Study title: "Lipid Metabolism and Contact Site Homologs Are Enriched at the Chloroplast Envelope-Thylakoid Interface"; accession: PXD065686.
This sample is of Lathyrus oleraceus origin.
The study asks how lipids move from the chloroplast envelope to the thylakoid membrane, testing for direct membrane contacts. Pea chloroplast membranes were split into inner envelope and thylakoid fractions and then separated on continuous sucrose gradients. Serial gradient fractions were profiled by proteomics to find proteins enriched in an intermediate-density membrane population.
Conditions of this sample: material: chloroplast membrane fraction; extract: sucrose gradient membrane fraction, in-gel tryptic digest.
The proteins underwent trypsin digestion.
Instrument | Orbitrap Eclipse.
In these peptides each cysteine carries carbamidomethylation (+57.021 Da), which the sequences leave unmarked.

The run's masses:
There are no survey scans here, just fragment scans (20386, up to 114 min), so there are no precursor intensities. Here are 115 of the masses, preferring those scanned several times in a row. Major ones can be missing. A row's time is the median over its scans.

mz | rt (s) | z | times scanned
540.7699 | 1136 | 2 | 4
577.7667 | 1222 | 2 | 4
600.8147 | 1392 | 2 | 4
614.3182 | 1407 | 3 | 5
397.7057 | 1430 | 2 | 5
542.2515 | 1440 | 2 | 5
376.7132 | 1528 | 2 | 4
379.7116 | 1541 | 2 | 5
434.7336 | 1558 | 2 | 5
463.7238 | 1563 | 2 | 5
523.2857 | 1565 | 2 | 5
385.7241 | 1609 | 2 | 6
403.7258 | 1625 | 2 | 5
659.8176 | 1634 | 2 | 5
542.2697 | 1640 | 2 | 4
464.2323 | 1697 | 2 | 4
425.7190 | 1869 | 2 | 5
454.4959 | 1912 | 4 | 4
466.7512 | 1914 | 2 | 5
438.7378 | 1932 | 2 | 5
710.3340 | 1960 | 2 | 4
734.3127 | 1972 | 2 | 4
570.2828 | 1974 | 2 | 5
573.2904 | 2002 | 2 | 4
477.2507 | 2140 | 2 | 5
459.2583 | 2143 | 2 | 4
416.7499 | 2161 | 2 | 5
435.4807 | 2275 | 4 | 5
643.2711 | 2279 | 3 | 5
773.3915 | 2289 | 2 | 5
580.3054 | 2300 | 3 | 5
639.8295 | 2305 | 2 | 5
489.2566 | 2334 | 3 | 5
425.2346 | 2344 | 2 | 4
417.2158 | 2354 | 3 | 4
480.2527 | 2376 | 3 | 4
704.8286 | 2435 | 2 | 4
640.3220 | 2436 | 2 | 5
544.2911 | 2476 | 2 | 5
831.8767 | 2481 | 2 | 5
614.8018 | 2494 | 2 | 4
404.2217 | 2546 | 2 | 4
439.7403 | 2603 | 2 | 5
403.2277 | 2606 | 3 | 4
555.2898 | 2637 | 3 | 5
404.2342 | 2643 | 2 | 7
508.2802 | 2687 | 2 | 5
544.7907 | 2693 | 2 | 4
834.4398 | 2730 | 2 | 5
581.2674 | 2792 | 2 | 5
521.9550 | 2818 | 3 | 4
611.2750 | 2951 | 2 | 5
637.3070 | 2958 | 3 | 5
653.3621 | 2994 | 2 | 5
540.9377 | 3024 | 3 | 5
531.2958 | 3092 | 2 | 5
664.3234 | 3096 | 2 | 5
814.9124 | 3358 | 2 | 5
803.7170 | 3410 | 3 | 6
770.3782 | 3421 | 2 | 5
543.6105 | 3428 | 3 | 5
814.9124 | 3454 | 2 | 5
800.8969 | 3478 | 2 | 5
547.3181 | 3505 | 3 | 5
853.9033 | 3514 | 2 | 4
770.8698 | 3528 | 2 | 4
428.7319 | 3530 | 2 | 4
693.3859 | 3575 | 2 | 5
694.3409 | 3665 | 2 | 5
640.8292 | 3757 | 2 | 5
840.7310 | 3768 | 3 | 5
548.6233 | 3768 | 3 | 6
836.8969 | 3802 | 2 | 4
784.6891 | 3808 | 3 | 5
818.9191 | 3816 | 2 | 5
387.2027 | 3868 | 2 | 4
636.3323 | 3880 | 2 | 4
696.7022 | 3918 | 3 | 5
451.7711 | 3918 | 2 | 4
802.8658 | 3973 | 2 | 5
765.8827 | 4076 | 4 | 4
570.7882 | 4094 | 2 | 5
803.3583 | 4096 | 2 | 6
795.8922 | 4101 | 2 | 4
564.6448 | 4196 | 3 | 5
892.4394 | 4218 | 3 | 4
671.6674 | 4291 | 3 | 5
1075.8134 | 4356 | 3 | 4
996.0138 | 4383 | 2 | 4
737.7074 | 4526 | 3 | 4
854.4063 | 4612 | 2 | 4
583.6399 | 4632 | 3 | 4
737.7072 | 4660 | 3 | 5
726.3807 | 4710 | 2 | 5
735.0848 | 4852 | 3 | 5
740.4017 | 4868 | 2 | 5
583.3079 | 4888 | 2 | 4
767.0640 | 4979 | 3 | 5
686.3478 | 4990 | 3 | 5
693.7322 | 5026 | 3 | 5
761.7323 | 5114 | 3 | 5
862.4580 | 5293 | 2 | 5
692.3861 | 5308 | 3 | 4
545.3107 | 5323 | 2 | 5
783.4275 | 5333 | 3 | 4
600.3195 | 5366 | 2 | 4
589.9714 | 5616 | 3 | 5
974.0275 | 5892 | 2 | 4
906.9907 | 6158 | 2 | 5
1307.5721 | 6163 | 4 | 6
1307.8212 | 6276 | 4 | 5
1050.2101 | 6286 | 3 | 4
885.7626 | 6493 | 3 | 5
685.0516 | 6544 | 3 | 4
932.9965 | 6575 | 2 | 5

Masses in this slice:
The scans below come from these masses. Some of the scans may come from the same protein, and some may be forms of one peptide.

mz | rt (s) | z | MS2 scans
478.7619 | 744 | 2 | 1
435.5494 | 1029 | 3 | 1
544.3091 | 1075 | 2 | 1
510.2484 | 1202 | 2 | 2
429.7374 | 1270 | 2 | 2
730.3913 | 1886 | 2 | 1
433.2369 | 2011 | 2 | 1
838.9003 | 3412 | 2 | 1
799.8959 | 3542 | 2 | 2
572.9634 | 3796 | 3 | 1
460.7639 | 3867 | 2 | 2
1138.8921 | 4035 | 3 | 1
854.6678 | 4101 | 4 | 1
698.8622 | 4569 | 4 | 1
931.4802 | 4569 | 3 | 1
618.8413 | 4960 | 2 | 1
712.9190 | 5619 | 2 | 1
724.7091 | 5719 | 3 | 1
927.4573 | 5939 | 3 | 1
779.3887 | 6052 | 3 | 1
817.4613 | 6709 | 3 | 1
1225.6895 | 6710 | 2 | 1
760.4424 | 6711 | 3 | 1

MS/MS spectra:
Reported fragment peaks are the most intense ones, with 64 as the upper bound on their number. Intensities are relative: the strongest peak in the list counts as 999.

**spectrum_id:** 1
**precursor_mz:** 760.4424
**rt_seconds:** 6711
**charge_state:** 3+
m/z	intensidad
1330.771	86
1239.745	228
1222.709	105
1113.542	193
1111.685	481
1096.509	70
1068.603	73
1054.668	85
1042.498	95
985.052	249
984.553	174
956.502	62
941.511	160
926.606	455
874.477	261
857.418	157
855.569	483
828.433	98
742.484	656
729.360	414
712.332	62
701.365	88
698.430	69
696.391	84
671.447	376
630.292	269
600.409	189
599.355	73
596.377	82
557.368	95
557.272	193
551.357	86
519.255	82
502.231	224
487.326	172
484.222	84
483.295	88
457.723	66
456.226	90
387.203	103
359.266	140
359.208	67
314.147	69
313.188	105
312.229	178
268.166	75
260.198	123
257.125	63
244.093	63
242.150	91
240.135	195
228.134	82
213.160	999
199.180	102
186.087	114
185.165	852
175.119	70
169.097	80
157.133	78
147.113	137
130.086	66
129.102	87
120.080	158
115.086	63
Peak assignments: 147.113: y1 +K | 260.198: y2 +L | 359.266: y3 +V | 487.326: y4 +Q | 600.409: y5 +L | 671.447: y6 +A | 742.484: y7 +A | 855.569: y8 +L | 926.606: y9 +A | 1054.668: y10 +Q | 1111.685: y11 +G | 1239.745: y12 +Q | 984.553: y19 2+ | 213.160: b2 +VL | 312.229: b3 +V | 551.357: b6 +PAA | 698.430: b7 +F | 941.511: b9 +DQ | 129.102: y1-H2O | 130.086: y1-NH3 | 1222.709: y12-NH3 | 185.165: a2 | 169.097: PA internal | 186.087: QG internal | 228.134: QV internal | 240.135: PAA internal | 242.150: LQ internal | 244.093: DQ internal | 257.125: GQA internal | 268.166: VPA internal | 313.188: QAL internal | 314.147: QGQ internal | 387.203: PAAF internal | 502.231: PAAFD internal | 630.292: PAAFDQ internal | 120.080: Imm-F | 985.052: y19 2+ isotope
Peptide call: VLVPAAFDQVQGQALAALQVLK [0.99]

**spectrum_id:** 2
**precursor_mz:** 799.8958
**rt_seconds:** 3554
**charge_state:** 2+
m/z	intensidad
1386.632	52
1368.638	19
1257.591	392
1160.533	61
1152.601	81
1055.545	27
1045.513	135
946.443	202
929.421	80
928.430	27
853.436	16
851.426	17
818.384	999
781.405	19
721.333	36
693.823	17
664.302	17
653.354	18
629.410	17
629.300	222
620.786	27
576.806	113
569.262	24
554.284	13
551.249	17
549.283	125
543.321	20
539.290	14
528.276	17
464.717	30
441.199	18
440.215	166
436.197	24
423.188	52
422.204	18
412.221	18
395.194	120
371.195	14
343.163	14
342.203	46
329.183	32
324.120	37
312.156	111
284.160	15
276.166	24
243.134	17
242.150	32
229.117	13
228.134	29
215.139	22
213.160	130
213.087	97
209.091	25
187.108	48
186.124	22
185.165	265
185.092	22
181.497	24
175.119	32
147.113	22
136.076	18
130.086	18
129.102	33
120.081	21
Peak assignments: 175.119: y1 +R | 276.166: y2 +T | 436.197: y3 +C | 549.283: y4 +L | 721.333: y6 +GD | 818.384: y7 +P | 946.443: y8 +Q | 1045.513: y9 +V | 1160.533: y10 +D | 1257.591: y11 +P | 629.300: y11 2+ | 1386.632: y12 +E | 693.823: y12 2+ | 213.160: b2 +VI | 342.203: b3 +E | 554.284: b5 +PD | 653.354: b6 +V | 781.405: b7 +Q | 928.430: y8-H2O | 929.421: y8-NH3 | 464.717: y8-H2O 2+ | 620.786: y11-NH3 2+ | 185.165: a2 | 185.092: PD-CO internal | 213.087: PD internal | 215.139: IE-CO internal | 228.134: VQ internal | 229.117: DL internal | 243.134: IE internal | 312.156: PDV internal | 343.163: DVQ internal | 440.215: PDVQ internal | 441.199: EPDV internal
Peptide call: VIEPDVQPGDLCTR [0.99]

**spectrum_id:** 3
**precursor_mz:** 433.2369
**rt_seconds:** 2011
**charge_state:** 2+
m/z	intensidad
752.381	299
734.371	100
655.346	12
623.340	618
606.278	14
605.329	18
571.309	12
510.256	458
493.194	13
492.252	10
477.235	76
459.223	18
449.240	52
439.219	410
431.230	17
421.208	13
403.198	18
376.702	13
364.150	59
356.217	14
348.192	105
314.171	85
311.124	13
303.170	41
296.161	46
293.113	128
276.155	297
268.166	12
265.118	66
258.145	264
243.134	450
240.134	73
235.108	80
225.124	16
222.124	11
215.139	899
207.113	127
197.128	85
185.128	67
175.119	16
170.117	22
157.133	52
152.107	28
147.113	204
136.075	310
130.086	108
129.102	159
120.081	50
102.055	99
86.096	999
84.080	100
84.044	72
Peak assignments: 147.113: y1 +K | 276.155: y2 +E | 439.219: y3 +Y | 510.256: y4 +A | 623.340: y5 +I | 752.381: y6 +E | 243.134: b2 +LE | 356.217: b3 +I | 129.102: y1-H2O | 130.086: y1-NH3 | 258.145: y2-H2O | 421.208: y3-H2O | 605.329: y5-H2O | 303.170: y5-H2O 2+ | 734.371: y6-H2O | 225.124: b2-H2O | 215.139: a2 | 157.133: IA-CO internal | 185.128: IA internal | 207.113: AY-CO internal | 235.108: AY internal | 265.118: YE-CO internal | 293.113: YE internal | 296.161: EIA-H2O internal | 314.171: EIA internal | 348.192: IAY internal | 364.150: AYE internal | 477.235: EIAY internal | 84.044: Imm-E-H2O | 84.080: Imm-K-NH3 | 86.096: Imm-L/I | 102.055: Imm-E | 136.075: Imm-Y
Peptide call: LEIAYEK [0.99]

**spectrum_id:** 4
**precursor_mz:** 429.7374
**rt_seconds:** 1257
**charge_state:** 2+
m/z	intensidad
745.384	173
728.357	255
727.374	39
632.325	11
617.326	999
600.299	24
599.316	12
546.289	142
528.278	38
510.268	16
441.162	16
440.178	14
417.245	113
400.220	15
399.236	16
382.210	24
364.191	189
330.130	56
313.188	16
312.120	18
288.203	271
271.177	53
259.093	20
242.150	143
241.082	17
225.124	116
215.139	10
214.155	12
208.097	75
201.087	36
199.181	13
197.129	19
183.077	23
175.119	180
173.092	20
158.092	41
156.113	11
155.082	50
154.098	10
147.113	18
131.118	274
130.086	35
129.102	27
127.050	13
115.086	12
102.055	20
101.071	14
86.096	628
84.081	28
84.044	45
Peak assignments: 175.119: y1 +R | 288.203: y2 +L | 417.245: y3 +E | 546.289: y4 +E | 617.326: y5 +A | 745.384: y6 +Q | 242.150: b2 +LQ | 313.188: b3 +A | 158.092: y1-NH3 | 271.177: y2-NH3 | 399.236: y3-H2O | 400.220: y3-NH3 | 528.278: y4-H2O | 599.316: y5-H2O | 600.299: y5-NH3 | 727.374: y6-H2O | 728.357: y6-NH3 | 364.191: y6-H2O 2+ | 225.124: b2-NH3 | 214.155: a2 | 173.092: AE-CO internal | 183.077: AE-H2O internal | 201.087: AE internal | 241.082: EE-H2O internal | 259.093: EE internal | 312.120: AEE-H2O internal | 330.130: AEE internal | 84.044: Imm-E-H2O | 86.096: Imm-L/I | 101.071: Imm-Q | 102.055: Imm-E
Peptide call: LQAEELR [0.99]

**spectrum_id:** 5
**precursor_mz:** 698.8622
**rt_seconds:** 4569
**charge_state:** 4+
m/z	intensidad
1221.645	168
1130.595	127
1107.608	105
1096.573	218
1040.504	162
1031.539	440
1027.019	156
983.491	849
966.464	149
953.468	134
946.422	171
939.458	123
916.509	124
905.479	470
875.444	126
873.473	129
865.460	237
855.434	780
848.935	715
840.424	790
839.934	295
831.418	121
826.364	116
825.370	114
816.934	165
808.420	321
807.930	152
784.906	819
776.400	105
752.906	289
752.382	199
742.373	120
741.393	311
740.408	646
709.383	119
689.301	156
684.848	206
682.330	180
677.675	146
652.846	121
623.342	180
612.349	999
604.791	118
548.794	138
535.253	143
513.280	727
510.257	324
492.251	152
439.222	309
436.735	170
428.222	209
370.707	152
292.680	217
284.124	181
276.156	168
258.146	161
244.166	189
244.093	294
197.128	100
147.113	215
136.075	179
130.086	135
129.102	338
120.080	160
Compared with scan 3, this peptide measures about 1926.96 Da heavier. The peaks in common include scan 3's y1, y2, y3, y4, y5 and y6.
Peak assignments: 147.113: y1 +K | 276.156: y2 +E | 439.222: y3 +Y | 510.257: y4 +A | 623.342: y5 +I | 752.382: y6 +E | 865.460: y7 +L | 1107.608: y9 +NK | 1221.645: y10 +N | 684.848: y11 2+ +M(ox) | 741.393: y12 2+ +L | 784.906: y13 2+ +S | 848.935: y14 2+ +Q | 905.479: y15 2+ +L | 1027.019: y17 2+ +DQ | 513.280: b4 | 612.349: b5 +V | 740.408: b6 +Q | 370.707: b6 2+ | 855.434: b7 +D | 428.222: b7 2+ | 983.491: b8 +Q | 492.251: b8 2+ | 1096.573: b9 +L | 548.794: b9 2+ | 129.102: y1-H2O | 130.086: y1-NH3 | 258.146: y2-H2O | 652.846: y11-CH4SO 2+ | 752.906: y13-CH4SO 2+ | 776.400: y13-NH3 2+ | 816.934: y14-CH4SO 2+ | 839.934: y14-H2O 2+ | 840.424: y14-NH3 2+ | 873.473: y15-CH4SO 2+ | 966.464: b8-NH3 | 244.093: NE internal | 136.075: Imm-Y
Peptide call: LRNEVQDQLQSLM(ox)NNKLEIAYEK [0.99]

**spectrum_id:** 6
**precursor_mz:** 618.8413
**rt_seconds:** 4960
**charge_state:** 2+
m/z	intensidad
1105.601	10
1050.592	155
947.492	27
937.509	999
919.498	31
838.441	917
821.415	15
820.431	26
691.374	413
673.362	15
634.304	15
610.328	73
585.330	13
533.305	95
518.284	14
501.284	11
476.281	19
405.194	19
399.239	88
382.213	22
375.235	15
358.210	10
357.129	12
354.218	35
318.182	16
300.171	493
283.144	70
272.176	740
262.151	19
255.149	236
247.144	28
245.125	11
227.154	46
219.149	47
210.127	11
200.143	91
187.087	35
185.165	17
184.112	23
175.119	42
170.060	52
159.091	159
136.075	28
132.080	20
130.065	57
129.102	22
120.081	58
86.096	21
Peak assignments: 175.119: y1 +R | 262.151: y2 +S | 375.235: y3 +L | 476.281: y4 +T | 533.305: y5 +G | 691.374: y7 +AS | 838.441: y8 +F | 937.509: y9 +V | 1050.592: y10 +L | 300.171: b2 +WL | 399.239: b3 +V | 245.125: y2-NH3 | 358.210: y3-NH3 | 673.362: y7-H2O | 820.431: y8-H2O | 821.415: y8-NH3 | 919.498: y9-H2O | 272.176: a2 | 610.328: parent-NH3 2+ | 219.149: VF-CO internal | 247.144: VF internal | 318.182: VFA internal | 86.096: Imm-L/I | 120.081: Imm-F | 159.091: Imm-W
Peptide call: WLVFASGTLSR [0.99]

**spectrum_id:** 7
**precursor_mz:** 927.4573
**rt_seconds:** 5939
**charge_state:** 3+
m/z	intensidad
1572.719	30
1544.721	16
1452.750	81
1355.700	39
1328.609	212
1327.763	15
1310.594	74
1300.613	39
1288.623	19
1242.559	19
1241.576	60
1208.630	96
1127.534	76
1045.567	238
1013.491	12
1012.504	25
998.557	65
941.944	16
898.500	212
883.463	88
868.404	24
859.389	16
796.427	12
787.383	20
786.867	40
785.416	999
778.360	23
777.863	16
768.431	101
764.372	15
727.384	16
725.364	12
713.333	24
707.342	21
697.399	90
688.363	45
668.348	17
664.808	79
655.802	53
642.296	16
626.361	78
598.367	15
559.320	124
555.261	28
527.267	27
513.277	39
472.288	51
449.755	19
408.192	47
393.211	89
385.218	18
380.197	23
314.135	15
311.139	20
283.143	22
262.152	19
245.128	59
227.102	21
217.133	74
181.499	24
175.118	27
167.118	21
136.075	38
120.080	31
Peak assignments: 175.118: y1 +R | 262.152: y2 +S | 472.288: y4 +PL | 559.320: y5 +S | 688.363: y6 +E | 785.416: y7 +P | 393.211: y7 2+ | 898.500: y8 +L | 449.755: y8 2+ | 1045.567: y9 +F | 1208.630: y10 +Y | 1355.700: y11 +F | 1452.750: y12 +P | 385.218: b3 +RDI | 513.277: b4 +Q | 626.361: b5 +L | 697.399: b6 +A | 768.431: b7 +A | 883.463: b8 +D | 1012.504: b9 +E | 1127.534: b10 +D | 1241.576: b11 +N | 1328.609: b12 +S | 664.808: b12 2+ | 713.333: b13 2+ +P | 1572.719: b14 +F | 786.867: b14 2+ | 868.404: b15 2+ +Y | 245.128: y2-NH3 | 555.261: b10-H2O 2+ | 1310.594: b12-H2O | 655.802: b12-H2O 2+ | 777.863: b14-H2O 2+ | 778.360: b14-NH3 2+ | 859.389: b15-H2O 2+ | 598.367: a5 | 1300.613: a12 | 227.102: PE internal | 283.143: FY-CO internal | 311.139: FY internal | 314.135: PES internal | 408.192: PFY internal | 668.348: PFYFL internal | 120.080: Imm-F | 136.075: Imm-Y
Peptide call: RDIQLAADEDNSPFYFLPESPLSR [0.99]

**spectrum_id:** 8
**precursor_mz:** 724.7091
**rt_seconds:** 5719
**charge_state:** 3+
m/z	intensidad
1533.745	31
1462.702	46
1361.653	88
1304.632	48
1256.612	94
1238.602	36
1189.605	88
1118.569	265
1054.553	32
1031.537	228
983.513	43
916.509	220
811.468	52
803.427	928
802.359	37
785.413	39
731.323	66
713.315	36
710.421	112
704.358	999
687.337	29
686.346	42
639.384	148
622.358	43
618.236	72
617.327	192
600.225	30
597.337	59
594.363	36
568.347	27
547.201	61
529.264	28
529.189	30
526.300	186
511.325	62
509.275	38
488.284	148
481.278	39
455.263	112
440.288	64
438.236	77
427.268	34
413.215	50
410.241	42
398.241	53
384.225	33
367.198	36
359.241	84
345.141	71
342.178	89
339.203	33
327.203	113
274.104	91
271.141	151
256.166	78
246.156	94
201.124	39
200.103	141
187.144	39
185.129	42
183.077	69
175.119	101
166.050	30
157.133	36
Peak assignments: 175.119: y1 +R | 246.156: y2 +A | 359.241: y3 +L | 488.284: y4 +E | 617.327: y5 +E | 704.358: y6 +S | 803.427: y7 +V | 916.509: y8 +I | 1031.537: y9 +D | 1118.569: y10 +S | 1189.605: y11 +A | 1304.632: y12 +D | 1361.653: y13 +G | 1462.702: y14 +T | 1533.745: y15 +A | 200.103: b2 +AQ | 271.141: b3 +A | 342.178: b4 +A | 455.263: b5 +L | 526.300: b6 +A | 639.384: b7 +L | 710.421: b8 +A | 811.468: b9 +T | 983.513: b11 +GD | 1054.553: b12 +A | 1256.612: b14 +SD | 686.346: y6-H2O | 687.337: y6-NH3 | 785.413: y7-H2O | 183.077: b2-NH3 | 438.236: b5-NH3 | 509.275: b6-NH3 | 622.358: b7-NH3 | 1238.602: b14-H2O | 427.268: a5 | 157.133: AL-CO internal | 185.129: AL internal | 256.166: AAL internal | 274.104: TGD internal | 327.203: AALA internal | 345.141: ATGD internal | 384.225: QAAL internal
Peptide call: AQAALALATGDASDIVSEELAR [0.99]

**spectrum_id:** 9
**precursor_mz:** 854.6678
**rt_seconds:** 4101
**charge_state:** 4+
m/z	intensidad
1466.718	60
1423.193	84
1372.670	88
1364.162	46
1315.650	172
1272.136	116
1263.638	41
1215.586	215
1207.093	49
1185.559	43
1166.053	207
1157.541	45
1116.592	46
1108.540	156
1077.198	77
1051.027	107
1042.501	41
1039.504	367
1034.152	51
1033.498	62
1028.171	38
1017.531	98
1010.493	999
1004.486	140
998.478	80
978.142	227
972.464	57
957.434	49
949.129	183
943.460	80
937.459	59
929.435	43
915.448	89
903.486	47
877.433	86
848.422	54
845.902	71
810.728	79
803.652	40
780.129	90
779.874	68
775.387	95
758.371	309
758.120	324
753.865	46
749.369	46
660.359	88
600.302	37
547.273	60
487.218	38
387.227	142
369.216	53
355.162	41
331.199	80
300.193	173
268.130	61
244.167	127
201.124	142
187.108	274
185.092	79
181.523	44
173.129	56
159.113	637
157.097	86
Peak assignments: 244.167: y2 +PK | 331.199: y3 +S | 547.273: y5 +SE | 660.359: y6 +I | 775.387: y7 +D | 903.486: y8 +K | 1017.531: y9 +N | 1116.592: y10 +V | 937.459: y16 2+ | 1051.027: y18 2+ +QV | 1108.540: y19 2+ +D | 1166.053: y20 2+ +D | 1215.586: y21 2+ +V | 810.728: y21 3+ | 1272.136: y22 2+ +L | 848.422: y22 3+ | 877.433: y23 3+ +S | 1372.670: y24 2+ +N | 915.448: y24 3+ | 1423.193: y25 2+ +T | 949.129: y25 3+ | 1466.718: y26 2+ +S | 978.142: y26 3+ | 1010.493: y27 3+ +P | 1039.504: y28 3+ +S | 779.874: y28 4+ | 1077.198: y29 3+ +L | 187.108: b2 +SV | 300.193: b3 +L | 387.227: b4 +S | 1315.650: b13 | 157.097: y3-H2O 2+ | 758.371: y7-NH3 | 1042.501: y18-NH3 2+ | 1157.541: y20-NH3 2+ | 1364.162: y24-NH3 2+ | 369.216: b4-H2O | 159.113: a2 | 173.129: LS-CO internal | 185.092: SP internal | 201.124: LS internal | 487.218: PSTNS internal | 600.302: PSTNSL internal | 780.129: y28 4+ isotope
Peptide call: SVLSPSTNSLVDDQVRN(deam)ENNEVNKDISESPK [0.35]; alternatively SVLSPSTNSLVDDQVRNEN(deam)NEVNKDISESPK [0.30]; alternatively SVLSPSTNSLVDDQVRNENN(deam)EVNKDISESPK [0.30]
Localization is not certain.

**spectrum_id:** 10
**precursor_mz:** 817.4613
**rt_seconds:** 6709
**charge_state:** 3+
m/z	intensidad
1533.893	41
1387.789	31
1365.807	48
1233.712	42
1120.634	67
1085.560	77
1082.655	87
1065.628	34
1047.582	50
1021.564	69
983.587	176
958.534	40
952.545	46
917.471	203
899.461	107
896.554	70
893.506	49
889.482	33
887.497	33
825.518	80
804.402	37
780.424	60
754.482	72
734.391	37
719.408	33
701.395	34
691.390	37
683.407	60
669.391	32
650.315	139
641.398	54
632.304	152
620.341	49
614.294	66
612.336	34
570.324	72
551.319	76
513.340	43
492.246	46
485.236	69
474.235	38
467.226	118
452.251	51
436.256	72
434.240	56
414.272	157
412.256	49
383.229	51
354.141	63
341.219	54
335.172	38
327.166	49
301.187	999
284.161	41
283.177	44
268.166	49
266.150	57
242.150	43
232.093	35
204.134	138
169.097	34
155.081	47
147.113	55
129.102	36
Peak assignments: 147.113: y1 +K | 204.134: y2 +G | 301.187: y3 +P | 414.272: y4 +I | 513.340: y5 +V | 641.398: y6 +Q | 754.482: y7 +L | 825.518: y8 +A | 896.554: y9 +A | 983.587: y10 +S | 1082.655: y11 +V | 1365.807: y14 +PSV | 683.407: y14 2+ | 1533.893: y16 +PA | 232.093: b3 +SGS | 492.246: b5 +LF | 650.315: b7 +SA | 917.471: b10 +PGI | 1085.560: b12 +PA | 129.102: y1-H2O | 283.177: y3-H2O | 284.161: y3-NH3 | 1065.628: y11-NH3 | 327.166: b4-H2O | 474.235: b5-H2O | 632.304: b7-H2O | 899.461: b10-H2O | 889.482: a10 | 155.081: PG internal | 169.097: AP internal | 242.150: LQ internal | 266.150: PAP internal | 268.166: PGI internal | 341.219: LQV internal | 383.229: PSVV internal | 412.256: ALQV internal | 436.256: PGIPA internal | 452.251: PAPSV internal | 551.319: PAPSVV internal
Peptide call: SGSLFSAPGIPAPSVVSAALQVIPGK [0.99]

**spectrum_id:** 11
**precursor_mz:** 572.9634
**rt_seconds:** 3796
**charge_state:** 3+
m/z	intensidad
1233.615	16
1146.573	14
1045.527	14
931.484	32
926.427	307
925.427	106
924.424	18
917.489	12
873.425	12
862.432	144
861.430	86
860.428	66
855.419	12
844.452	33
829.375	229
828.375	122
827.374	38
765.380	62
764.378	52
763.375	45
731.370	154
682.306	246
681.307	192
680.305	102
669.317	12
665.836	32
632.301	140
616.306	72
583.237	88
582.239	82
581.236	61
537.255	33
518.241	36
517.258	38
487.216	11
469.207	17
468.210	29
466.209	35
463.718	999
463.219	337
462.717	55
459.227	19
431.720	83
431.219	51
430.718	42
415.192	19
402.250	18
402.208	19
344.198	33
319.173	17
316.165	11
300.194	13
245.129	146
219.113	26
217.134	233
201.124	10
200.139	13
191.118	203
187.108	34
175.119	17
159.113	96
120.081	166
Peak assignments: 175.119: y1 +R | 402.250: y3 +QV | 632.301: y5 +DD | 731.370: y6 +V | 844.452: y7 +L | 931.484: y8 +S | 1045.527: y9 +N | 1146.573: y10 +T | 1233.615: y11 +S | 665.836: y12 2+ +P | 187.108: b2 +SV | 300.194: b3 +L | 873.425: b9 | 855.419: b9-H2O | 159.113: a2
Peptide call: SVLSPSTNSLVDDQVR [0.90]
Another precursor seems to contribute: AFPFVDM(ox)SGR/2 at m/z 571.77, with 219.113: b2 | 316.165: b3 | 319.173: y3 | 466.209: y4 | 581.236: y5 | 680.305: y6 | 827.374: y7 | 924.424: y8

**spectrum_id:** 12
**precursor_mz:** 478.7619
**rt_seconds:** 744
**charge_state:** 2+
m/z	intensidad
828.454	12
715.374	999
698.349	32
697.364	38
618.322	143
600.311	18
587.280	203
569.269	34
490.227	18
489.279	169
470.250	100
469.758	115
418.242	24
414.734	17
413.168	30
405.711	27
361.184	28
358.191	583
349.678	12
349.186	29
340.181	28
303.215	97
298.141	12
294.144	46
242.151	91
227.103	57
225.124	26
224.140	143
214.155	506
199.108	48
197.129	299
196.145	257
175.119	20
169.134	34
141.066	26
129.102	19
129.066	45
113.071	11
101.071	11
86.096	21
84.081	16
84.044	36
Peak assignments: 303.215: y2 +RK | 418.242: y3 +D | 489.279: y4 +A | 618.322: y5 +E | 715.374: y6 +P | 358.191: y6 2+ | 828.454: y7 +L | 414.734: y7 2+ | 242.151: b2 +QL | 405.711: b7 2+ | 129.102: y1-H2O | 600.311: y5-H2O | 697.364: y6-H2O | 698.349: y6-NH3 | 349.186: y6-H2O 2+ | 349.678: y6-NH3 2+ | 224.140: b2-H2O | 225.124: b2-NH3 | 101.071: a1 | 214.155: a2 | 469.758: parent-H2O 2+ | 470.250: parent-NH3 2+ | 199.108: PE-CO internal | 227.103: PE internal | 298.141: PEA internal | 413.168: PEAD internal | 569.269: PEADR internal | 84.044: Imm-E-H2O | 84.081: Imm-K-NH3 | 86.096: Imm-L/I
Peptide call: QLPEADRK [0.99]

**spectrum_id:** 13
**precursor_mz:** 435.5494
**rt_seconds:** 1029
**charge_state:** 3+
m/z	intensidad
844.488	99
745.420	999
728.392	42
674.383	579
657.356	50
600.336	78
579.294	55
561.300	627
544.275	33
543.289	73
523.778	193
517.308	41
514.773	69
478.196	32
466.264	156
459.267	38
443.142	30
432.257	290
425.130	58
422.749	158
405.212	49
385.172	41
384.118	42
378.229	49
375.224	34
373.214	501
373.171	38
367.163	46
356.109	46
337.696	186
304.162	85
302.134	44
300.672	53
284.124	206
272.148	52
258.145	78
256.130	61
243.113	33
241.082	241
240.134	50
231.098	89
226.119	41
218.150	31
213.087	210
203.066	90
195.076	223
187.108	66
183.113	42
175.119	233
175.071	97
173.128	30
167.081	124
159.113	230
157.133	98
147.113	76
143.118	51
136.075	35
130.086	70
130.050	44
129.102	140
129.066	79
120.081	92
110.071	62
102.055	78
Peak assignments: 175.119: y1 +R | 304.162: y2 +E | 432.257: y3 +K | 561.300: y4 +E | 674.383: y5 +L | 337.696: y5 2+ | 745.420: y6 +A | 373.214: y6 2+ | 844.488: y7 +V | 422.749: y7 2+ | 466.264: y8 2+ +S | 523.778: y9 2+ +D | 543.289: y4-H2O | 544.275: y4-NH3 | 272.148: y4-H2O 2+ | 657.356: y5-NH3 | 728.392: y6-NH3 | 514.773: y9-H2O 2+ | 579.294: y10-H2O 2+ | 241.082: b2-H2O | 356.109: b3-H2O | 443.142: b4-H2O | 102.055: a1 | 231.098: a2 | 159.113: SV-CO internal | 175.071: DS-CO internal | 187.108: SV internal | 203.066: DS internal | 240.134: EK-H2O internal | 258.145: EK internal | 284.124: DSV-H2O internal | 302.134: DSV internal | 373.171: DSVA internal
Peptide call: EEDSVALEKER [0.99]

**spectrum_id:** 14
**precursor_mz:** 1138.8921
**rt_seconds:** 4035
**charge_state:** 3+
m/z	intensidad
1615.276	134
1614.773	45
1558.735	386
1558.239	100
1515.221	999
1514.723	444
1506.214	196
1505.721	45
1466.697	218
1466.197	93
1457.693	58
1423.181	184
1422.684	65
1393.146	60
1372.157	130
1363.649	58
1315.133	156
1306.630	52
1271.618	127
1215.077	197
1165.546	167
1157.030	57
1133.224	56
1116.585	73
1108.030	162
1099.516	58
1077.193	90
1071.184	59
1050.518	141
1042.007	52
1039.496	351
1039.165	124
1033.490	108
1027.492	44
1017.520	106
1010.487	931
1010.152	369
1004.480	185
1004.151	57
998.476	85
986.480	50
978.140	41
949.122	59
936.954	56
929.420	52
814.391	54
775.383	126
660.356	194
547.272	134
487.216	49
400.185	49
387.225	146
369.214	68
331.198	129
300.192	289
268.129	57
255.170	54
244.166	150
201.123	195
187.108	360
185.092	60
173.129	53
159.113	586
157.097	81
Compared with scan 11, this peptide measures about 1697.79 Da heavier. Shared peaks include scan 11's b2 and b3. Moved by the same mass, divided by the ion's charge: scan 11's y12 2+ to 1514.723 (y27 2+ here).
Peak assignments: 244.166: y2 +PK | 331.198: y3 +S | 547.272: y5 +SE | 660.356: y6 +I | 775.383: y7 +D | 1017.520: y9 +NK | 1116.585: y10 +V | 936.954: y16 2+ | 986.480: y17 2+ +V | 1050.518: y18 2+ +Q | 1108.030: y19 2+ +D | 1165.546: y20 2+ +D | 1215.077: y21 2+ +V | 1271.618: y22 2+ +L | 1315.133: y23 2+ +S | 1372.157: y24 2+ +N | 1422.684: y25 2+ +T | 1466.197: y26 2+ +S | 1514.723: y27 2+ +P | 1558.239: y28 2+ +S | 1039.165: y28 3+ | 1614.773: y29 2+ +L | 187.108: b2 +SV | 300.192: b3 +L | 387.225: b4 +S | 157.097: y3-H2O 2+ | 1042.007: y18-NH3 2+ | 1099.516: y19-NH3 2+ | 1157.030: y20-NH3 2+ | 1306.630: y23-NH3 2+ | 1363.649: y24-NH3 2+ | 1457.693: y26-NH3 2+ | 1505.721: y27-H2O 2+ | 1506.214: y27-NH3 2+ | 369.214: b4-H2O | 159.113: a2 | 1133.224: parent-NH3 3+ | 173.129: LS-CO internal | 185.092: SP internal | 201.123: LS internal | 400.185: PSTN internal | 487.216: PSTNS internal | 1039.496: y28 3+ isotope | 1423.181: y25 2+ isotope | 1466.697: y26 2+ isotope | 1515.221: y27 2+ isotope | 1615.276: y29 2+ isotope
Peptide call: SVLSPSTNSLVDDQVRNENNEVNKDISESPK [0.99]

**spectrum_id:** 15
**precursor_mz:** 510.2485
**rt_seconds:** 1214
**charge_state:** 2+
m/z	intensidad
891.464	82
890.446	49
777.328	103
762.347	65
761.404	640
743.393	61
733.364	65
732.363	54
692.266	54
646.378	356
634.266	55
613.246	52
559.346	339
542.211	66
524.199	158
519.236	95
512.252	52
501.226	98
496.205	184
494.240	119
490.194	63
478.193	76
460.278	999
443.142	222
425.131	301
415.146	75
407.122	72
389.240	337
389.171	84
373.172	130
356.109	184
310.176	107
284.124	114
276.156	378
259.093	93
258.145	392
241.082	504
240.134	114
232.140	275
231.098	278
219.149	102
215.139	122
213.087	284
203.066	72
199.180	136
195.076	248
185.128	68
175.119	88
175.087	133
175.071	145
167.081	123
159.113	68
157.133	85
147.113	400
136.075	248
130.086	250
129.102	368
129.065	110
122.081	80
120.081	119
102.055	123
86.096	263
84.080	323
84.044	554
Relative to scan 13, the neutral mass is about 285.14 Da lighter. Shifted by that mass: that scan's y3 to 147.113 (y1 here), y4 to 276.156 (y2 here), y5 to 389.240 (y3 here), y6 to 460.278 (y4 here), y7 to 559.346 (y5 here).
Peak assignments: 147.113: y1 +K | 276.156: y2 +E | 389.240: y3 +L | 460.278: y4 +A | 559.346: y5 +V | 646.378: y6 +S | 761.404: y7 +D | 890.446: y8 +E | 259.093: b2 +EE | 129.102: y1-H2O | 130.086: y1-NH3 | 258.145: y2-H2O | 743.393: y7-H2O | 241.082: b2-H2O | 356.109: b3-H2O | 443.142: b4-H2O | 542.211: b5-H2O | 613.246: b6-H2O | 102.055: a1 | 231.098: a2 | 157.133: AL-CO internal | 175.071: DS-CO internal | 185.128: AL internal | 203.066: DS internal | 373.172: DSVA internal | 84.044: Imm-E-H2O | 84.080: Imm-K-NH3 | 86.096: Imm-L/I
Peptide call: EEDSVALEK [0.99]

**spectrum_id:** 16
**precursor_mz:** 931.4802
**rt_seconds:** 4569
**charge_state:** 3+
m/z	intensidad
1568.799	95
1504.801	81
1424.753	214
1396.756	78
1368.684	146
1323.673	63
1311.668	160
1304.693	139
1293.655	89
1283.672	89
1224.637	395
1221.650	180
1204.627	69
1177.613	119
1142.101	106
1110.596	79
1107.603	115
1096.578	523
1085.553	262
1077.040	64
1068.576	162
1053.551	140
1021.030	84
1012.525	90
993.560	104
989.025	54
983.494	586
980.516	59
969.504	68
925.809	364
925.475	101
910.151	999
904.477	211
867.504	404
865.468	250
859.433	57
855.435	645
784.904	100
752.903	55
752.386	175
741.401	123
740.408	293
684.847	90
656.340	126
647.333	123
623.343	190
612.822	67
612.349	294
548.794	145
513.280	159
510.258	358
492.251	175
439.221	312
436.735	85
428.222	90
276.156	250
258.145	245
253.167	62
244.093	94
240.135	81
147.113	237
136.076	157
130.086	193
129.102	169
Same neutral mass as scan 5, in a different charge state and at about the same time. Recurring here: that scan's y4, y5, y6, y7, y9, y10, y11 2+ and y13 2+.
Peak assignments: 147.113: y1 +K | 276.156: y2 +E | 439.221: y3 +Y | 510.258: y4 +A | 623.343: y5 +I | 752.386: y6 +E | 865.468: y7 +L | 993.560: y8 +K | 1107.603: y9 +N | 1221.650: y10 +N | 1368.684: y11 +M(ox) | 684.847: y11 2+ | 1568.799: y13 +SL | 784.904: y13 2+ | 969.504: y16 2+ +QLQ | 513.280: b4 | 612.349: b5 +V | 740.408: b6 +Q | 855.435: b7 +D | 428.222: b7 2+ | 983.494: b8 +Q | 492.251: b8 2+ | 1096.578: b9 +L | 548.794: b9 2+ | 1224.637: b10 +Q | 612.822: b10 2+ | 1311.668: b11 +S | 656.340: b11 2+ | 1424.753: b12 +L | 1021.030: b17 2+ | 1085.553: b18 2+ +E | 1142.101: b19 2+ +I | 1177.613: b20 2+ +A | 1323.673: b22 2+ +YE | 129.102: y1-H2O | 130.086: y1-NH3 | 258.145: y2-H2O | 1204.627: y10-NH3 | 1304.693: y11-CH4SO | 1504.801: y13-CH4SO | 752.903: y13-CH4SO 2+ | 253.167: b2-NH3 | 1293.655: b11-H2O | 647.333: b11-H2O 2+ | 1012.525: b17-NH3 2+ | 1077.040: b18-NH3 2+ | 1068.576: a9 | 1283.672: a11 | 1396.756: a12 | 910.151: parent-CH4SO 3+ | 925.475: parent-H2O 3+ | 925.809: parent-NH3 3+ | 244.093: NE internal | 136.076: Imm-Y
Peptide call: LRNEVQDQLQSLM(ox)NNKLEIAYEK [0.99]

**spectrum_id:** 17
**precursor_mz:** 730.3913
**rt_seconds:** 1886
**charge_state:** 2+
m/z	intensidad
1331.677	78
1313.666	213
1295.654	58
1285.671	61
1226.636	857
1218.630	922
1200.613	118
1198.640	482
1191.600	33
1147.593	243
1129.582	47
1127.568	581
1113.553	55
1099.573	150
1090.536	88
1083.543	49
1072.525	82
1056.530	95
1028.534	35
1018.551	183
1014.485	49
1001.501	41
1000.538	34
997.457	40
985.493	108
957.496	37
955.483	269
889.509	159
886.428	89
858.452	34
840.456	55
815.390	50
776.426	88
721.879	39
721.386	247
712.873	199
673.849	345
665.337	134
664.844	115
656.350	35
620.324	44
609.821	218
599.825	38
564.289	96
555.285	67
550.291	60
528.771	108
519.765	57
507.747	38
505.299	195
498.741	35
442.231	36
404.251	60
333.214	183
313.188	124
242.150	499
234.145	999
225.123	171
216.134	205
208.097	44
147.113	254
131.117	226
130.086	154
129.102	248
Compared with scan 4, the neutral mass is about 601.31 Da heavier. The peaks in common include scan 4's b2 and b3. Moved by the same mass: that scan's y1 to 776.426 (y7 here), y2 to 889.509 (y8 here), y3 to 1018.551 (y9 here), y4 to 1147.593 (y10 here), y5 to 1218.630 (y11 here).
Peak assignments: 147.113: y1 +K | 234.145: y2 +S | 333.214: y3 +V | 404.251: y4 +A | 505.299: y5 +T | 620.324: y6 +D | 776.426: y7 +R | 889.509: y8 +L | 1018.551: y9 +E | 1147.593: y10 +E | 1218.630: y11 +A | 609.821: y11 2+ | 673.849: y12 2+ +Q | 242.150: b2 +LQ | 313.188: b3 +A | 442.231: b4 +E | 840.456: b7 +ELR | 955.483: b8 +D | 1056.530: b9 +T | 528.771: b9 2+ | 1127.568: b10 +A | 564.289: b10 2+ | 1226.636: b11 +V | 1313.666: b12 +S | 129.102: y1-H2O | 130.086: y1-NH3 | 216.134: y2-H2O | 1000.538: y9-H2O | 1129.582: y10-H2O | 1200.613: y11-H2O | 664.844: y12-H2O 2+ | 665.337: y12-NH3 2+ | 225.123: b2-NH3 | 519.765: b9-H2O 2+ | 555.285: b10-H2O 2+ | 1295.654: b12-H2O | 1028.534: a9 | 1099.573: a10 | 1198.640: a11 | 1285.671: a12 | 721.386: parent-H2O 2+ | 721.879: parent-NH3 2+
Peptide call: LQAEELRDTAVSK [0.99]

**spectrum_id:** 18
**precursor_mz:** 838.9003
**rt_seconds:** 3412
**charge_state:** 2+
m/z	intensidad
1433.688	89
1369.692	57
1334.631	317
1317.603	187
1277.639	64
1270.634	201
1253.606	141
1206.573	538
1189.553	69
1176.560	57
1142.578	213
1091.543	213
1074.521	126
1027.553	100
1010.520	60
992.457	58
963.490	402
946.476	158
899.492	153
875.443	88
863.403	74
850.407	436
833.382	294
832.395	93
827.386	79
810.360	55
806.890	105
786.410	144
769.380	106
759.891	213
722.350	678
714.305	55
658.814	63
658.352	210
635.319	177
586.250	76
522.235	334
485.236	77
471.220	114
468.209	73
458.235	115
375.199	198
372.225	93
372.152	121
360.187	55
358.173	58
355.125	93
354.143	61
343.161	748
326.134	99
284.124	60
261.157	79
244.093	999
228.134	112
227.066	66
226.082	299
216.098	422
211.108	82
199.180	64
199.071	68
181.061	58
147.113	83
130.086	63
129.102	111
Peak assignments: 147.113: y1 +K | 261.157: y2 +N | 375.199: y3 +N | 522.235: y4 +M(ox) | 635.319: y5 +L | 722.350: y6 +S | 850.407: y7 +Q | 963.490: y8 +L | 1091.543: y9 +Q | 1206.573: y10 +D | 1334.631: y11 +Q | 1433.688: y12 +V | 244.093: b2 +NE | 343.161: b3 +V | 471.220: b4 +Q | 586.250: b5 +D | 714.305: b6 +Q | 827.386: b7 +L | 129.102: y1-H2O | 130.086: y1-NH3 | 358.173: y3-NH3 | 458.235: y4-CH4SO | 658.352: y6-CH4SO | 786.410: y7-CH4SO | 832.395: y7-H2O | 833.382: y7-NH3 | 899.492: y8-CH4SO | 946.476: y8-NH3 | 1027.553: y9-CH4SO | 1074.521: y9-NH3 | 1142.578: y10-CH4SO | 1189.553: y10-NH3 | 1270.634: y11-CH4SO | 1317.603: y11-NH3 | 658.814: y11-H2O 2+ | 226.082: b2-H2O | 227.066: b2-NH3 | 326.134: b3-NH3 | 810.360: b7-NH3 | 216.098: a2 | 228.134: VQ internal | 372.152: QDQ internal | 485.236: QDQL internal
Peptide call: NEVQDQLQSLM(ox)NNK [0.99]

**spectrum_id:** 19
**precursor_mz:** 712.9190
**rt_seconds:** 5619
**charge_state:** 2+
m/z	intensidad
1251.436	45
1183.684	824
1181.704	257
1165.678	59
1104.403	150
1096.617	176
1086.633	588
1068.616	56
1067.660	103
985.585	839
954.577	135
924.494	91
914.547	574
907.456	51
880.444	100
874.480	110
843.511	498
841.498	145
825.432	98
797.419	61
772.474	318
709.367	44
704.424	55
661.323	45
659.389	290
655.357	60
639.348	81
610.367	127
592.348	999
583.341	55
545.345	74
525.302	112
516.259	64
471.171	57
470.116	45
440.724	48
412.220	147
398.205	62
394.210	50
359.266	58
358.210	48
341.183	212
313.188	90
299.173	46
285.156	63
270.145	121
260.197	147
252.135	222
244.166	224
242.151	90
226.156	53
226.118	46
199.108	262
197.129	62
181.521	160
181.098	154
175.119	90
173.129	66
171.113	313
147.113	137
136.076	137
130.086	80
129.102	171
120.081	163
Peak assignments: 147.113: y1 +K | 260.197: y2 +L | 359.266: y3 +V | 545.345: y4 +W | 659.389: y5 +N | 772.474: y6 +I | 843.511: y7 +A | 914.547: y8 +A | 985.585: y9 +A | 1086.633: y10 +T | 1183.684: y11 +P | 592.348: y11 2+ | 242.151: b3 +GAI | 129.102: y1-H2O | 130.086: y1-NH3 | 1068.616: y10-H2O | 1165.678: y11-H2O | 583.341: y11-H2O 2+ | 171.113: PT-CO internal | 181.098: PT-H2O internal | 199.108: PT internal | 252.135: PTA-H2O internal | 270.145: PTA internal | 299.173: AIN internal | 341.183: PTAA internal | 412.220: PTAAA internal | 525.302: PTAAAI internal
Peptide call: GAIPTAAAINWVLK [0.99]

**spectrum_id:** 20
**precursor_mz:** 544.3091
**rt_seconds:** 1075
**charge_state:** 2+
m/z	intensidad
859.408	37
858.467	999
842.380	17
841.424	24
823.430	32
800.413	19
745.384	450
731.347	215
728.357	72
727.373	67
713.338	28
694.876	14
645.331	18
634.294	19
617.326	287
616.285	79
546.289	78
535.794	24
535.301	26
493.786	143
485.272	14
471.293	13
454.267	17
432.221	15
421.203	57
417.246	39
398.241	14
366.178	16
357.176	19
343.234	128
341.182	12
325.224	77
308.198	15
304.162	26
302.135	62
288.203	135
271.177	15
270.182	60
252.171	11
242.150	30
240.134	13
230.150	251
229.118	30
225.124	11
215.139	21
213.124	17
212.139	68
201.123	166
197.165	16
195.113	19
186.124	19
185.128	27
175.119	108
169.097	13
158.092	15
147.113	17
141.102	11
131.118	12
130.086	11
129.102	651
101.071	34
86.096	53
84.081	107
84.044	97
Compared with scan 4, the neutral mass is about 229.14 Da heavier. Shared peaks include that scan's y1, y2, y3, y4, y5 and y6. Moved by the same mass: scan 4's b2 to 471.293 (b4 here).
Peak assignments: 175.119: y1 +R | 288.203: y2 +L | 417.246: y3 +E | 546.289: y4 +E | 617.326: y5 +A | 745.384: y6 +Q | 858.467: y7 +L | 493.786: y8 2+ +K | 230.150: b2 +TK | 343.234: b3 +L | 471.293: b4 +Q | 800.413: b7 +AEE | 158.092: y1-NH3 | 271.177: y2-NH3 | 727.373: y6-H2O | 728.357: y6-NH3 | 485.272: y8-NH3 2+ | 212.139: b2-H2O | 213.124: b2-NH3 | 325.224: b3-H2O | 454.267: b4-NH3 | 535.301: parent-H2O 2+ | 535.794: parent-NH3 2+ | 242.150: LQ internal | 84.044: Imm-E-H2O | 84.081: Imm-K-NH3 | 86.096: Imm-L/I | 101.071: Imm-Q
Peptide call: TKLQAEELR [0.99]

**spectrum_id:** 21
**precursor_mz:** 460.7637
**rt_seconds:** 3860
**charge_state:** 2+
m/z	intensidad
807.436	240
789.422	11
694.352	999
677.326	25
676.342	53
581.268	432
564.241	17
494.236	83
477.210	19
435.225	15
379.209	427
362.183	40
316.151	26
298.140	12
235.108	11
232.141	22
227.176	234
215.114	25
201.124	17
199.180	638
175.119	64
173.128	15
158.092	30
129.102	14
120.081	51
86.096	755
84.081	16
Peak assignments: 175.119: y1 +R | 232.141: y2 +G | 379.209: y3 +F | 494.236: y4 +D | 581.268: y5 +S | 694.352: y6 +L | 807.436: y7 +L | 227.176: b2 +IL | 158.092: y1-NH3 | 215.114: y2-NH3 | 362.183: y3-NH3 | 477.210: y4-NH3 | 564.241: y5-NH3 | 676.342: y6-H2O | 677.326: y6-NH3 | 789.422: y7-H2O | 199.180: a2 | 173.128: LS-CO internal | 201.124: LS internal | 298.140: LSD-H2O internal | 316.151: LSD internal | 86.096: Imm-L/I | 120.081: Imm-F
Peptide call: ILLSDFGR [0.99]

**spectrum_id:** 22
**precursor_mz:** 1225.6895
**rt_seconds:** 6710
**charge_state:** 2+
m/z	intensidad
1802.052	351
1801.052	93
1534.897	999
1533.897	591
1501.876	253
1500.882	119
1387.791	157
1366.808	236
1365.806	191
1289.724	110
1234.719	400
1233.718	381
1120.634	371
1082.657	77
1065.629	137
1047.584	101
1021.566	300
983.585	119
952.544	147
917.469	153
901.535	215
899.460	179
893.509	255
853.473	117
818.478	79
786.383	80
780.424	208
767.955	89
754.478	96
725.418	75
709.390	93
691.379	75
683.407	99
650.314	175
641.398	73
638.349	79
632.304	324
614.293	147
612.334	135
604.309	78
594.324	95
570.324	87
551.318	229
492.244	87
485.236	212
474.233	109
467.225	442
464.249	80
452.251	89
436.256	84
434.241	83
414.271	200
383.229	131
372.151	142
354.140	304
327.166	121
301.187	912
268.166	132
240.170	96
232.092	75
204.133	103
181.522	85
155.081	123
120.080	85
Same neutral mass as scan 10, at another charge and at about the same time. Shared peaks include scan 10's y4, y6, y7, y10, y11, y14, y14 2+ and y16.
Peak assignments: 204.133: y2 +GK | 301.187: y3 +P | 414.271: y4 +I | 641.398: y6 +QV | 754.478: y7 +L | 983.585: y10 +SAA | 1082.657: y11 +V | 1365.806: y14 +PSV | 683.407: y14 2+ | 1533.897: y16 +PA | 1801.052: y19 +PGI | 232.092: b3 +SGS | 492.244: b5 +LF | 650.314: b7 +SA | 917.469: b10 +PGI | 1065.629: y11-NH3 | 327.166: b4-H2O | 474.233: b5-H2O | 632.304: b7-H2O | 786.383: b9-H2O | 899.460: b10-H2O | 464.249: a5 | 268.166: PGI internal | 383.229: PSVV internal | 436.256: PGIPA internal | 452.251: PAPSV internal | 551.318: PAPSVV internal | 120.080: Imm-F | 1366.808: y14 isotope | 1534.897: y16 isotope
Peptide call: SGSLFSAPGIPAPSVVSAALQVIPGK [0.90]

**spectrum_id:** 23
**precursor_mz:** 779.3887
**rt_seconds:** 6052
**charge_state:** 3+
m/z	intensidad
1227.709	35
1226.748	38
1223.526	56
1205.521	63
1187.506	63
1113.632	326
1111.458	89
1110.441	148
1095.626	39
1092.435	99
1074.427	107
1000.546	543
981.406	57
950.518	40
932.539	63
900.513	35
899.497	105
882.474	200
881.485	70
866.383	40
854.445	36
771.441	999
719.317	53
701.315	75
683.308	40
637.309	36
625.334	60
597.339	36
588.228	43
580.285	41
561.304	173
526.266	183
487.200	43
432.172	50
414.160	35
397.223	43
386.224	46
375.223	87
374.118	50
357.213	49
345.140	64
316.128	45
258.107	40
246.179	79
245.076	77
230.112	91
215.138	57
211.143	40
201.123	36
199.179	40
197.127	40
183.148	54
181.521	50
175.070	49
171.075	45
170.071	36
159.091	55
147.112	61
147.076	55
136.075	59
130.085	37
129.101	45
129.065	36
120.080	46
Peak assignments: 147.112: y1 +K | 246.179: y2 +V | 375.223: y3 +E | 561.304: y4 +W | 771.441: y6 +PL | 386.224: y6 2+ | 899.497: y7 +Q | 1000.546: y8 +T | 1113.632: y9 +L | 175.070: b2 +SS | 866.383: b9 | 981.406: b10 +D | 1110.441: b11 +E | 1223.526: b12 +I | 129.101: y1-H2O | 130.085: y1-NH3 | 357.213: y3-H2O | 881.485: y7-H2O | 882.474: y7-NH3 | 1095.626: y9-H2O | 345.140: b4-H2O | 432.172: b5-H2O | 719.317: b8-H2O | 1092.435: b11-H2O | 1205.521: b12-H2O | 147.076: a2 | 183.148: PL-CO internal | 197.127: LT-H2O internal | 201.123: SI internal | 211.143: PL internal | 215.138: LT internal | 230.112: TQ internal | 245.076: ED internal | 316.128: WE internal | 374.118: EDE internal | 397.223: PLW internal | 487.200: IEDE internal | 526.266: PLWE internal | 625.334: PLWEV internal | 159.091: Imm-W
Peptide call: SSSTSSSIEDEILTQPLWEVK [0.99]

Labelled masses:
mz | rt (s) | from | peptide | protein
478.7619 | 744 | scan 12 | QLPEADRK | SLH domain-containing protein (A0A9D5BIE7)
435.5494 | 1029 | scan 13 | EEDSVALEKER | SLH domain-containing protein (A0A9D5BIE7)
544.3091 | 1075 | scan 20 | TKLQAEELR | SLH domain-containing protein (A0A9D5BIE7)
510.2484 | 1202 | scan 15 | EEDSVALEK | SLH domain-containing protein (A0A9D5BIE7)
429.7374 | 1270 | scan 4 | LQAEELR | SLH domain-containing protein (A0A9D5BIE7)
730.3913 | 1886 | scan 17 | LQAEELRDTAVSK | SLH domain-containing protein (A0A9D5BIE7)
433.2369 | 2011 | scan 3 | LEIAYEK | SLH domain-containing protein (A0A9D5BIE7)
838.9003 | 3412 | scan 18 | NEVQDQLQSLM(ox)NNK | SLH domain-containing protein (A0A9D5BIE7)
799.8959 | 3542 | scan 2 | VIEPDVQPGDLCTR | SLH domain-containing protein (A0A9D5BIE7)
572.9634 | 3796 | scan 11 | SVLSPSTNSLVDDQVR | SLH domain-containing protein (A0A9D5BIE7)
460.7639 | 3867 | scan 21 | ILLSDFGR | Protein root UVB sensitive 1 (A0A9D5B7H6)
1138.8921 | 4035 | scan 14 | SVLSPSTNSLVDDQVRNENNEVNKDISESPK | SLH domain-containing protein (A0A9D5BIE7)
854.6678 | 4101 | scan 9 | SVLSPSTNSLVDDQVRN(deam)ENNEVNKDISESPK (site uncertain) | SLH domain-containing protein (A0A9D5BIE7)
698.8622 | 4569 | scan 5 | LRNEVQDQLQSLM(ox)NNKLEIAYEK | SLH domain-containing protein (A0A9D5BIE7)
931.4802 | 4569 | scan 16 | LRNEVQDQLQSLM(ox)NNKLEIAYEK | SLH domain-containing protein (A0A9D5BIE7)
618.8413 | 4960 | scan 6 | WLVFASGTLSR | SLH domain-containing protein (A0A9D5BIE7)
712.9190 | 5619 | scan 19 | GAIPTAAAINWVLK | Protein root UVB sensitive 1 (A0A9D5B7H6)
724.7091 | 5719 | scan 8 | AQAALALATGDASDIVSEELAR | SLH domain-containing protein (A0A9D5BIE7)
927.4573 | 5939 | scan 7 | RDIQLAADEDNSPFYFLPESPLSR | SLH domain-containing protein (A0A9D5BIE7)
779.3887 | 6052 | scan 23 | SSSTSSSIEDEILTQPLWEVK | Protein root UVB sensitive 1 (A0A9D5B7H6)
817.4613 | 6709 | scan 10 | SGSLFSAPGIPAPSVVSAALQVIPGK | SLH domain-containing protein (A0A9D5BIE7)
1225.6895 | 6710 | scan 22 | SGSLFSAPGIPAPSVVSAALQVIPGK | SLH domain-containing protein (A0A9D5BIE7)
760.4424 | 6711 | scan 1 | VLVPAAFDQVQGQALAALQVLK | SLH domain-containing protein (A0A9D5BIE7)

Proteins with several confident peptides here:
- Scans 1, 2, 3, 4, 5, 6, 7, 8, 9, 10, 11, 12, 13, 14, 15, 16, 17, 18, 20 and 22: 17 peptides of SLH domain-containing protein (KIW84_012805, A0A9D5BIE7). These scans cover residues 397-489, 495-505, 554-577, 591-598, 651-672, 734-744, 757-779 and 922-936 of its 983 residues.
- Scans 19, 21 and 23: 3 peptides of Protein root UVB sensitive 1 (KIW84_024254, A0A9D5B7H6). These scans cover residues 121-141, 239-252 and 261-268 of its 592 residues.